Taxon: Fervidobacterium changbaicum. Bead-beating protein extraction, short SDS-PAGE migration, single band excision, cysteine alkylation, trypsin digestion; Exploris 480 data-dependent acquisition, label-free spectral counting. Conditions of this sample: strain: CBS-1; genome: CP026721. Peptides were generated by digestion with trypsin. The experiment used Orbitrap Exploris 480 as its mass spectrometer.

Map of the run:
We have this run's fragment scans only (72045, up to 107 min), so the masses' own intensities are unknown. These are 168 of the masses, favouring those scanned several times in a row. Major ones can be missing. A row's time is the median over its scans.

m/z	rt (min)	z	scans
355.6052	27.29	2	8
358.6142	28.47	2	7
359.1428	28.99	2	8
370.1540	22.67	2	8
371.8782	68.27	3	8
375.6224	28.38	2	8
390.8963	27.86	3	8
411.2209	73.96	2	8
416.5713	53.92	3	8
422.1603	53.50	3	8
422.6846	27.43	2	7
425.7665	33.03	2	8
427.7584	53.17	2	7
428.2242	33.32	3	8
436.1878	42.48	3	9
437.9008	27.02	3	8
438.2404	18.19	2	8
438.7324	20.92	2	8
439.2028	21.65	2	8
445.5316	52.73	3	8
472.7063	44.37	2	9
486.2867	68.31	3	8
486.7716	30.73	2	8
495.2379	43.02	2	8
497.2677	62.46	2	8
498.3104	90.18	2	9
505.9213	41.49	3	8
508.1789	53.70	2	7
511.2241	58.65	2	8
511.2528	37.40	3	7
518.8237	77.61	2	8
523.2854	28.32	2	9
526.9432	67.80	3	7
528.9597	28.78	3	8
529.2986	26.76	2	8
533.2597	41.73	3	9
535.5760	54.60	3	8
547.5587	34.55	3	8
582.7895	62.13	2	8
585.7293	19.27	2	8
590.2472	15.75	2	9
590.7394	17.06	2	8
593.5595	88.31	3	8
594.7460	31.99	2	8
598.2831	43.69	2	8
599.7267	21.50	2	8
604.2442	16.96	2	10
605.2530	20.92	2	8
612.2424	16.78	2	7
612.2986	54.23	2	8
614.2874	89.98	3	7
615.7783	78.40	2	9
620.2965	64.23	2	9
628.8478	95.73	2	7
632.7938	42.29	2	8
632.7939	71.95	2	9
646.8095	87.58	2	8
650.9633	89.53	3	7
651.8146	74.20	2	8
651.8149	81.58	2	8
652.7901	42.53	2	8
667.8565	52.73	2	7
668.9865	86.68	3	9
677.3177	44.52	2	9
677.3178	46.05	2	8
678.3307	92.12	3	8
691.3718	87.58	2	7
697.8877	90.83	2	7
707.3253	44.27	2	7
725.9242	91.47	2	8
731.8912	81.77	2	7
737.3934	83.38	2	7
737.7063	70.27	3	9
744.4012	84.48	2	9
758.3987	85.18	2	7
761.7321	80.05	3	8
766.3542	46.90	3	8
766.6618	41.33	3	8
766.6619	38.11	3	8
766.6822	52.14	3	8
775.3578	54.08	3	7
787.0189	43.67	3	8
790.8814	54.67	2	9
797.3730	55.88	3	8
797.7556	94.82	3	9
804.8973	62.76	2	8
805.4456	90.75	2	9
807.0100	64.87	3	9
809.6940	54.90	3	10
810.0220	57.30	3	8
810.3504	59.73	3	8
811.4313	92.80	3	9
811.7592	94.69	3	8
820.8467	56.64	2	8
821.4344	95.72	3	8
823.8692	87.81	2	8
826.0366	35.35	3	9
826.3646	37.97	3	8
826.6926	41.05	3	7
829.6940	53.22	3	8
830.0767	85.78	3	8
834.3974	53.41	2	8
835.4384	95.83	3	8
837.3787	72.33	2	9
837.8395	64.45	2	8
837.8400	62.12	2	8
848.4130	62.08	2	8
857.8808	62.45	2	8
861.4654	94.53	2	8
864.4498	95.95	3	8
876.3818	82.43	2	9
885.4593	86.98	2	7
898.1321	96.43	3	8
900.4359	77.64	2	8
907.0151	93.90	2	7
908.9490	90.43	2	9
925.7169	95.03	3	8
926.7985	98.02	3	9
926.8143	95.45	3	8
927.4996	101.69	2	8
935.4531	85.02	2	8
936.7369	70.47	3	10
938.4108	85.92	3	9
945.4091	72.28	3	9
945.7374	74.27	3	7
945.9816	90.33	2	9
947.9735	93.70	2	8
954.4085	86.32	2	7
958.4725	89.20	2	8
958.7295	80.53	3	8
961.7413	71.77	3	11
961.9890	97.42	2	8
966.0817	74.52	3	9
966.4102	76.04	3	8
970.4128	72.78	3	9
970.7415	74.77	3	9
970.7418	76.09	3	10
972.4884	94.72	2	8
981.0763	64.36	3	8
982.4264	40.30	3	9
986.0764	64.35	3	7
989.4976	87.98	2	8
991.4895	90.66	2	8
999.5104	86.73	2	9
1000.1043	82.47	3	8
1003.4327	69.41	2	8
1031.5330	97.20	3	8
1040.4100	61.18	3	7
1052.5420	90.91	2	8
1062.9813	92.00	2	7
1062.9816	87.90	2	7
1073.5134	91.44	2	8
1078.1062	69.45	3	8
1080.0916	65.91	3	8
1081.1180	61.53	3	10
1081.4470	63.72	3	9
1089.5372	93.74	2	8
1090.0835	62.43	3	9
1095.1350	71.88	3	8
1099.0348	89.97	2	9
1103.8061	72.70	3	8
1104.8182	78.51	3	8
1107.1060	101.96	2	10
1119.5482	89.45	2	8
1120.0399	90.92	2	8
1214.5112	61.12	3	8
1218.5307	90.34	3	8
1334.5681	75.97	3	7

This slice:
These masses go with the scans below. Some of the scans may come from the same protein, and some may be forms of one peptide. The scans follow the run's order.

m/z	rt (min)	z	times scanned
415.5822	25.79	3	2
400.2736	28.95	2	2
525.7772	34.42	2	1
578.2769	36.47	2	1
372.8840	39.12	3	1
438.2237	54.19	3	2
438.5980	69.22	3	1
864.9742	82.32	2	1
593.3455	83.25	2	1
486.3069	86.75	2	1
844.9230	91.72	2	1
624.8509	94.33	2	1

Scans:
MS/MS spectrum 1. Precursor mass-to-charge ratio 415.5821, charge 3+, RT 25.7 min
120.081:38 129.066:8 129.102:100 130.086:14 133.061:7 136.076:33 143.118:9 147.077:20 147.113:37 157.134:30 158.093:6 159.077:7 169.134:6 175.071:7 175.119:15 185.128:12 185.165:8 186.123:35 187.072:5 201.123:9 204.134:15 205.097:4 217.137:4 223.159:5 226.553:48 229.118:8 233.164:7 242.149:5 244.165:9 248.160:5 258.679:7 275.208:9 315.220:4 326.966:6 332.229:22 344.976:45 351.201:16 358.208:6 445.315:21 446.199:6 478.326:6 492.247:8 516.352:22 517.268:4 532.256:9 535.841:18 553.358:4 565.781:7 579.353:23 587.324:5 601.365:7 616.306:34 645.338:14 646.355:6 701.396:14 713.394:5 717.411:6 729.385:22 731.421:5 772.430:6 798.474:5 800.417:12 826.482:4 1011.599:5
Shortlist:
* SSDRLGLALGKK - 99%
Interpreted peaks:
y1-H2O: 129.102
y1: 147.113
b6: 616.306
y11++: 579.353
y5: 516.352
b7: 729.385
y3: 332.229
y4: 445.315
a2: 147.077
y10++: 535.841
a7: 701.396
y1-NH3: 130.086
b8: 800.417
y2: 275.208
b2: 175.071
y5++: 258.679
a8: 772.430
y9++: 478.326
b4: 446.199
y4++: 223.159
internal-GLA: 242.149
y6++: 315.220

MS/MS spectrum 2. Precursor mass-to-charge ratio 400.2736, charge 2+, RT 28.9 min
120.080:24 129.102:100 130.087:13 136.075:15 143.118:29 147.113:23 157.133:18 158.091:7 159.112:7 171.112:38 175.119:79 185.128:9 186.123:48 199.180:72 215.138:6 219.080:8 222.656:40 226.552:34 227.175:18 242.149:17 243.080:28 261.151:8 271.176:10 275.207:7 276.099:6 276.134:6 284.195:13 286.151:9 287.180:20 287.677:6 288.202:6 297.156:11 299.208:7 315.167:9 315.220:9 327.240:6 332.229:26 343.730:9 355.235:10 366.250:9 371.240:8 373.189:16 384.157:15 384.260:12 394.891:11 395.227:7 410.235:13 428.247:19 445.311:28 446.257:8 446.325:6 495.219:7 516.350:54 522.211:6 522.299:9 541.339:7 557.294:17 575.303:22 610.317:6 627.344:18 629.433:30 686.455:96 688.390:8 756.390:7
Against scan 1, this peptide measures about 445.19 Da lighter. Shared peaks include that scan's y1, y2, y3, y4, y5 and y6++. Moved by the same mass: that scan's b6 to 171.112 (b2 here), b7 to 284.195 (b3 here), b8 to 355.235 (b4 here).
Shortlist:
* LGLALGKK - 99%
Interpreted peaks:
y1-H2O: 129.102
y7: 686.455
y5: 516.350
b2: 171.112
y6: 629.433
a2: 143.118
y4: 445.311
y3: 332.229
y1: 147.113
internal-GLA: 242.149
b3: 284.195
y1-NH3: 130.087
b4: 355.235
y6++: 315.220
y7++: 343.730
internal-LGK: 299.208
y2: 275.207
a4: 327.240

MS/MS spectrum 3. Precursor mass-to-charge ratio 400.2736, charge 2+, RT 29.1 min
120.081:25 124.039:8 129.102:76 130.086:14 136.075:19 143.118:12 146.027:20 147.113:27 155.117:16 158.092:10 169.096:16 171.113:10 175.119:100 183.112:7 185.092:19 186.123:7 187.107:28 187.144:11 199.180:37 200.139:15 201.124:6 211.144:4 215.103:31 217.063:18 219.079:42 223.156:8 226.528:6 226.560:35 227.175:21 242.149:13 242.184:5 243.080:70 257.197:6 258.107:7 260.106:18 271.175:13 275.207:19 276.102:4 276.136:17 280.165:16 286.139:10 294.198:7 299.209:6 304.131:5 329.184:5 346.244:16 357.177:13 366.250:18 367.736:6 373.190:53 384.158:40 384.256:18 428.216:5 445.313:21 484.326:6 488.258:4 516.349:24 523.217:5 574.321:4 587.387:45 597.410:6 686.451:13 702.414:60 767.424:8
The same precursor as scan 2 and at about the same time. Recurring here: that scan's b2, y1, y2, y4, y5 and y7.
Shortlist:
* LGLALGKK - 90%
Interpreted peaks:
y1-H2O: 129.102
y1: 147.113
y5: 516.349
y4: 445.313
y2: 275.207
y1-NH3: 130.086
y7: 686.451
a2: 143.118
b2: 171.113
y2-H2O: 257.197

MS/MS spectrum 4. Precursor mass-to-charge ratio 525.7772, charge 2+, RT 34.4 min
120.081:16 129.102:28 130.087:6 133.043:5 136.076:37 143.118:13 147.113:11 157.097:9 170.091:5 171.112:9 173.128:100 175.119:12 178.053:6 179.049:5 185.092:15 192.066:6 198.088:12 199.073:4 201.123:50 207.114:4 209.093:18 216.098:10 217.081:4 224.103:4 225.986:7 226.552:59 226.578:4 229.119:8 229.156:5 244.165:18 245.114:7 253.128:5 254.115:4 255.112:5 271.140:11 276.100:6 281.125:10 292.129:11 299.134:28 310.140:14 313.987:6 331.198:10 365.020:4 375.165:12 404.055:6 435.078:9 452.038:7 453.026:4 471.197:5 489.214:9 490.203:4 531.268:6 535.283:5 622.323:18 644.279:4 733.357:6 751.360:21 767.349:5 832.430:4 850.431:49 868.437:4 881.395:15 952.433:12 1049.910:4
Shortlist:
* TVVESGFSPK - 99%
Interpreted peaks:
a2: 173.128
b2: 201.123
y8: 850.431
y1-H2O: 129.102
y7: 751.360
y2: 244.165
y6: 622.323
F immonium: 120.081
internal-SGF: 292.129
y1: 147.113
y3: 331.198
y7-H2O: 733.357
y1-NH3: 130.087
y5: 535.283

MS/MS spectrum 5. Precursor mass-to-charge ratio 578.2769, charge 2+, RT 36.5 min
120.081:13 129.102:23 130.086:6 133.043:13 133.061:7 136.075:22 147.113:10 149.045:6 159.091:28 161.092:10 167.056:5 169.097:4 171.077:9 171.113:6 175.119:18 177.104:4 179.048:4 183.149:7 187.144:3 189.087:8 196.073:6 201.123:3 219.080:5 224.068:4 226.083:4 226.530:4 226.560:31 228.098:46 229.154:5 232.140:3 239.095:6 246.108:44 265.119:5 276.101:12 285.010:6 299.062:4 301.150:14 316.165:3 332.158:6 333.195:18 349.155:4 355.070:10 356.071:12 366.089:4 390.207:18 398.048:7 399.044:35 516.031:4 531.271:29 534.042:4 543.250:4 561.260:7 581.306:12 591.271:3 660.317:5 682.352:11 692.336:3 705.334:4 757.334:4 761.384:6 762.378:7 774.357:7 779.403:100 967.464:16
Shortlist:
* TSGMPTSYVGR - 99%
Interpreted peaks:
y7: 779.403
b3-H2O: 228.098
b3: 246.108
Y immonium: 136.075
y7++: 390.207
y1: 175.119
y9: 967.464
internal-SGM: 276.101
y5: 581.306
y6: 682.352
a2: 161.092
b2-H2O: 171.077
b2: 189.087
y7-NH3: 762.378
y2: 232.140

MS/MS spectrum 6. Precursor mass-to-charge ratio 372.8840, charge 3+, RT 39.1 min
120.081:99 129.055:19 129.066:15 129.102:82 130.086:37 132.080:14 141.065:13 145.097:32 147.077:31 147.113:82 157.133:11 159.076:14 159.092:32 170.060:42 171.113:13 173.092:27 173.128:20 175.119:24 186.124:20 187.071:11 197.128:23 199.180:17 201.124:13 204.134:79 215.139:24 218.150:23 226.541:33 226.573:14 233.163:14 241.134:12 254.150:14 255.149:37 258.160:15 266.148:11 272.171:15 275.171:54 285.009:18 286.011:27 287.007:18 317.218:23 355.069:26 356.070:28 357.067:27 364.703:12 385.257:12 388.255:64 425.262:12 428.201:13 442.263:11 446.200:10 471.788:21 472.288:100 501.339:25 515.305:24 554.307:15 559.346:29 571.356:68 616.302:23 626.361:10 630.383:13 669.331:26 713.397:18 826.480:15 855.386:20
Relative to scan 1, the neutral mass is about 128.09 Da lighter. Shared peaks include scan 1's b4, b6 and y1. Moved by the same mass, divided by the ion's charge: that scan's y3 to 204.134 (y2 here), y4 to 317.218 (y3 here), y5 to 388.255 (y4 here), y10++ to 471.788 (y9++ here), y11++ to 515.305 (y10++ here).
Shortlist:
* SSDRLGLALGK - 99%
Interpreted peaks:
y1-H2O: 129.102
y1: 147.113
y2: 204.134
y4: 388.255
y1-NH3: 130.086
a2: 147.077
y5: 501.339
y10++: 515.305
b6: 616.302
y3: 317.218
y9++: 471.788
y2-H2O: 186.124
b4: 446.200

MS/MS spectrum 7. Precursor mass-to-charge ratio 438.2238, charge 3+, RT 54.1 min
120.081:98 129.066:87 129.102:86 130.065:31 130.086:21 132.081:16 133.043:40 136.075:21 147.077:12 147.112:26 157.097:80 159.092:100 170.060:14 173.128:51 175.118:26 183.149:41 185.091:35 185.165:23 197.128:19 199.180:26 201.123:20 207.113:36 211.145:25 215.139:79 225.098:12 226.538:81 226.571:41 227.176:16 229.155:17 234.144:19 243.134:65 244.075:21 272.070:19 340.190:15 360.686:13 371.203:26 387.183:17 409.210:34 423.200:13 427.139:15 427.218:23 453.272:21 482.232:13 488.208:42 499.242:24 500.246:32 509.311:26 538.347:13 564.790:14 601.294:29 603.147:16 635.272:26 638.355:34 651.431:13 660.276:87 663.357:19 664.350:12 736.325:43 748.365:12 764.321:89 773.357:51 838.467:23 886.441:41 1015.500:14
Shortlist:
* SPLELLC[Carbamidomethyl]EHSK - 99%
Interpreted peaks:
y5: 660.276
y1-H2O: 129.102
a2: 157.097
y6: 773.357
y7: 886.441
C(cam) immonium: 133.043
b2: 185.091
b4-H2O: 409.210
y4: 500.246
y1: 147.112
y3: 371.203
y8-H2O++: 499.242
b4: 427.218
y1-NH3: 130.086
internal-PLEL: 453.272
y2: 234.144
y6++: 387.183
internal-C[Carbamidomethyl]EH: 427.139
y9++: 564.790
y4-H2O: 482.232

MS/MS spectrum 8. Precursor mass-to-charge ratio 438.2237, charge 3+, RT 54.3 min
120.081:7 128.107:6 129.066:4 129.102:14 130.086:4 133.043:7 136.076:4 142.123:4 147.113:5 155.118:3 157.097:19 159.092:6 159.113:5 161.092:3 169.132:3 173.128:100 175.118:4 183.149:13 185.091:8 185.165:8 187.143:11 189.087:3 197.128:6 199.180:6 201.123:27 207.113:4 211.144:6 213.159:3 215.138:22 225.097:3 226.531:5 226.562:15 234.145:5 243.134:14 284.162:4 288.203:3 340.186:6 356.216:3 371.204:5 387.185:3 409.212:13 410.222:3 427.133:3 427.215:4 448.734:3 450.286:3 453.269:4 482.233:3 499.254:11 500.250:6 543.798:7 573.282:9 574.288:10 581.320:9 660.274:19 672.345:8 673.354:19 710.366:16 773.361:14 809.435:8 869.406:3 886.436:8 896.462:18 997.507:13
The same precursor as scan 7 and at about the same time. Shared peaks include scan 7's y1, y2, y3, y4, y5, y6, y6++ and y7.
Shortlist:
* SPLELLC[Carbamidomethyl]EHSK - 99%
Interpreted peaks:
y5: 660.274
a2: 157.097
y1-H2O: 129.102
y6: 773.361
b4-H2O: 409.212
y7: 886.436
b2: 185.091
C(cam) immonium: 133.043
internal-PLE: 340.186
y4: 500.250
y2: 234.145
y3: 371.204
y1: 147.113
b4: 427.215
y1-NH3: 130.086
internal-PLEL: 453.269
y4-H2O: 482.233
y7-NH3: 869.406
y6++: 387.185
internal-LEL: 356.216
Apparently also in the isolation window: TVITSVEMFRK, charge 3, m/z 437.58; its peaks: b2 201.123, y4 581.320, y5 710.366, y6 809.435, y7 896.462, y8 997.507

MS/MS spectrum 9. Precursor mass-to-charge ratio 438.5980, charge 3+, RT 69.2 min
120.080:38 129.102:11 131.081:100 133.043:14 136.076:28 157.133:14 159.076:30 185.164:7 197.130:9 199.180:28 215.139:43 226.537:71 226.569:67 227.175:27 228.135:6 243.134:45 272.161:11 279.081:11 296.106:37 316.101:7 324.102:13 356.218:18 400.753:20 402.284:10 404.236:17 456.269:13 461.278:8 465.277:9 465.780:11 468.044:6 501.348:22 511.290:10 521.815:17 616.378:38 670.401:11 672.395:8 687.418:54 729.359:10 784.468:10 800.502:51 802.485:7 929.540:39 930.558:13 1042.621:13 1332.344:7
Shortlist:
* SAILELADVVRK - 99%
Interpreted peaks:
a2: 131.081
y6: 687.418
y7: 800.502
internal-LE: 243.134
internal-LE-CO: 215.139
y8: 929.540
y5: 616.378
b2: 159.076
internal-IL-CO: 199.180
internal-IL: 227.175
y4: 501.348
y7++: 400.753
internal-ILE: 356.218
y9++: 521.815
y9: 1042.621
y8-H2O++: 456.269
b3: 272.161
y1-H2O: 129.102
y6-NH3: 670.401
y3: 402.284
y8++: 465.277

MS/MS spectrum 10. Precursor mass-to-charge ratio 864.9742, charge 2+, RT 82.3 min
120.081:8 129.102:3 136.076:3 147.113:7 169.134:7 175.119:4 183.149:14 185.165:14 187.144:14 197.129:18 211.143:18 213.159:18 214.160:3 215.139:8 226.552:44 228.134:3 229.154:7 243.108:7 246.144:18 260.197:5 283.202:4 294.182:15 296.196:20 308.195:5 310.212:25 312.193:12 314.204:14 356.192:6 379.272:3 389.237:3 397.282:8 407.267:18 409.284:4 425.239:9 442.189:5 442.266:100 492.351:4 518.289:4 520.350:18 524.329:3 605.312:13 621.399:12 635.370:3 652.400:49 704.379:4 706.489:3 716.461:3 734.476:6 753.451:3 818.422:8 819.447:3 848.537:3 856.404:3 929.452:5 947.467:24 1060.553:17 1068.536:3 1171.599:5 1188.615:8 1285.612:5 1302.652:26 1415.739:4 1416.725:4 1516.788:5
Shortlist:
* VLTINQIENVSEEIK - 99%
Interpreted peaks:
internal-LTIN: 442.266
y11: 1302.652
y8: 947.467
b3-H2O: 296.196
b2: 213.159
y9: 1060.553
a2: 185.165
b3: 314.204
y5: 605.312
y7: 818.422
y10: 1188.615
y1: 147.113
internal-INQ: 356.192
y8-H2O: 929.452
y2: 260.197
y10-NH3: 1171.599
y11-NH3: 1285.612
y13: 1516.788
y12: 1415.739
y6: 704.379
y4: 518.289
b4-H2O: 409.284
y3: 389.237
y1-H2O: 129.102

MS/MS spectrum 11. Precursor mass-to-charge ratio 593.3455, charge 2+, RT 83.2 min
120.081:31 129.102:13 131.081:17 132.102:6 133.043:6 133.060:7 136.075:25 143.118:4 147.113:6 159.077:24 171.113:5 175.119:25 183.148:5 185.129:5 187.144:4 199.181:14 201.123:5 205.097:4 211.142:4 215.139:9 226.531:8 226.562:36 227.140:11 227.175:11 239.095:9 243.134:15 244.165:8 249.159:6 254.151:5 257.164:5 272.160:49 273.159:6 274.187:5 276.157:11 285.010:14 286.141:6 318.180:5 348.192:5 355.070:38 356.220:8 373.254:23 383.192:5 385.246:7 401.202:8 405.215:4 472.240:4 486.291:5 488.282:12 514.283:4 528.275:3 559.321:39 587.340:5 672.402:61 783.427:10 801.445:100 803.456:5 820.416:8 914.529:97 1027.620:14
Against scan 9, this peptide measures about 128.10 Da lighter. The peaks in common include that scan's b2 and b3. Moved by the same mass: scan 9's y3 to 274.187 (y2 here), y4 to 373.254 (y3 here), y5 to 488.282 (y4 here), y6 to 559.321 (y5 here), y7 to 672.402 (y6 here).
Shortlist:
* SAILELADVVR - 99%
Interpreted peaks:
y7: 801.445
y8: 914.529
y6: 672.402
b3: 272.160
y5: 559.321
y1: 175.119
b2: 159.077
y3: 373.254
a2: 131.081
internal-LE: 243.134
internal-IL-CO: 199.181
y9: 1027.620
y4: 488.282
internal-IL: 227.175
y7-H2O: 783.427
internal-LE-CO: 215.139
a3: 244.165
internal-ILE: 356.220
b4: 385.246
internal-ADV: 286.141
b3-H2O: 254.151
y2: 274.187
y2-NH3: 257.164
a5: 486.291
internal-AI: 185.129
b5: 514.283

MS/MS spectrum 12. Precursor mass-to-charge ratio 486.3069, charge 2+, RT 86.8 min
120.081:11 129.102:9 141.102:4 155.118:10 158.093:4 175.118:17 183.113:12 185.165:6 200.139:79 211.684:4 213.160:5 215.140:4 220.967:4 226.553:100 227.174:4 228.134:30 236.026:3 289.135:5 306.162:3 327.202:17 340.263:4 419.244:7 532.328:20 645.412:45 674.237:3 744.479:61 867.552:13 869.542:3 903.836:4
Shortlist:
* NLVILLMR - 99%
Interpreted peaks:
a2: 200.139
y6: 744.479
y5: 645.412
b2: 228.134
y4: 532.328
y1: 175.118
b3: 327.202
y3: 419.244
internal-LV-CO: 185.165
internal-LV: 213.160
y2-NH3: 289.135
internal-IL: 227.174
y1-NH3: 158.093
y2: 306.162

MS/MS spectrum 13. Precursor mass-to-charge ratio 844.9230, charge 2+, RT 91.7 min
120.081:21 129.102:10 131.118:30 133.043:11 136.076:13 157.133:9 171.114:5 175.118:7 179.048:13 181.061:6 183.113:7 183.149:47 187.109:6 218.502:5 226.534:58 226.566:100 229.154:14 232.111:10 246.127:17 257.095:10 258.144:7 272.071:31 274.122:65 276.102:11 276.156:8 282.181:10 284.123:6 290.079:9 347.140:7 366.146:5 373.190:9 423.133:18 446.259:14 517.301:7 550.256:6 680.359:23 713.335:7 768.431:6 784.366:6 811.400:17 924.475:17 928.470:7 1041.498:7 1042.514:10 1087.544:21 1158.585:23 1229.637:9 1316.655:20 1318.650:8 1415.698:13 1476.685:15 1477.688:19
Shortlist:
* LC[Carbamidomethyl]VSAAYLMYAAVEK - 99%
Interpreted peaks:
b2: 274.122
y6: 680.359
y10: 1158.585
y9: 1087.544
y12: 1316.655
y8: 924.475
a2: 246.127
y7: 811.400
y4: 446.259
Y immonium: 136.076
y13: 1415.698
C(cam) immonium: 133.043
y1-H2O: 129.102
y11: 1229.637
b3: 373.190
y2: 276.156
internal-C[Carbamidomethyl]VS: 347.140
y5: 517.301
y2-H2O: 258.144
internal-MYA: 366.146

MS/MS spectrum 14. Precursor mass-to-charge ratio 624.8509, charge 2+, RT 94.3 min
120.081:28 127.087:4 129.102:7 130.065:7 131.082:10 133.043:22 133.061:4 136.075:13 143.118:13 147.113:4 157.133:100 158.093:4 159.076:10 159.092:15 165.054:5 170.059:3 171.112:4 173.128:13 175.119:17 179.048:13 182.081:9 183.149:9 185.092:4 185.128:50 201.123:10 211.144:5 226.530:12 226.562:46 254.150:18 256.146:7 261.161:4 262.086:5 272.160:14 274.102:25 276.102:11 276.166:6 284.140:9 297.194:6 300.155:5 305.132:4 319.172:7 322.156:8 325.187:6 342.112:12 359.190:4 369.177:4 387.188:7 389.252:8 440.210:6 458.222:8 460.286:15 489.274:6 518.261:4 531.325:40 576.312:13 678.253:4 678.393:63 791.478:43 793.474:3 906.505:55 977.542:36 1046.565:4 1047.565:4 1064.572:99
Shortlist:
* ALSADLFAALTR - 99%
Interpreted peaks:
a2: 157.133
y10: 1064.572
y6: 678.393
y8: 906.505
b2: 185.128
y7: 791.478
y5: 531.325
y9: 977.542
F immonium: 120.081
internal-SAD: 274.102
b3-H2O: 254.150
y1: 175.119
y4: 460.286
b3: 272.160
internal-LS-CO: 173.128
internal-SA-CO: 131.082
internal-LS: 201.123
internal-SA: 159.076
y3: 389.252
b5: 458.222
internal-LSAD: 387.188
y9++: 489.274
b5-H2O: 440.210
y2: 276.166
b4-H2O: 325.187
internal-ADL: 300.155
y1-NH3: 158.093
y10-H2O isotope: 1047.565
internal-LF: 261.161
y10-H2O: 1046.565

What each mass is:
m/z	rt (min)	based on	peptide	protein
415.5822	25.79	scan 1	SSDRLGLALGKK	DUF47 domain-containing protein (A0ABX5QQA6)
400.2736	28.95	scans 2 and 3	LGLALGKK	DUF47 domain-containing protein (A0ABX5QQA6)
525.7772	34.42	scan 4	TVVESGFSPK	DUF47 domain-containing protein (A0ABX5QQA6)
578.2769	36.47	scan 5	TSGMPTSYVGR	MFS transporter (A0ABX5QTK6)
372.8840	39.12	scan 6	SSDRLGLALGK	DUF47 domain-containing protein (A0ABX5QQA6)
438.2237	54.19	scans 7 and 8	SPLELLC[Carbamidomethyl]EHSK	DUF47 domain-containing protein (A0ABX5QQA6)
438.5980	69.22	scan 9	SAILELADVVRK	DUF47 domain-containing protein (A0ABX5QQA6)
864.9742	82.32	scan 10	VLTINQIENVSEEIK	DUF47 domain-containing protein (A0ABX5QQA6)
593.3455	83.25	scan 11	SAILELADVVR	DUF47 domain-containing protein (A0ABX5QQA6)
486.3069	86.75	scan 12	NLVILLMR	DUF47 domain-containing protein (A0ABX5QQA6)
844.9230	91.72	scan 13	LC[Carbamidomethyl]VSAAYLMYAAVEK	DUF47 domain-containing protein (A0ABX5QQA6)
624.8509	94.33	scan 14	ALSADLFAALTR	MFS transporter (A0ABX5QTK6)

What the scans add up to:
- Scans 1, 2, 3, 4, 6, 7, 8, 9, 10, 11, 12 and 13: 10 peptides of DUF47 domain-containing protein (CBS1_01935, A0ABX5QQA6). These scans cover residues 13-38, 103-129, 143-152, 170-181 and 199-206 of its 224 residues.
- Scans 5 and 14: 2 peptides of MFS transporter (CBS1_09270, A0ABX5QTK6). These scans cover residues 41-51 and 360-371 of its 403 residues.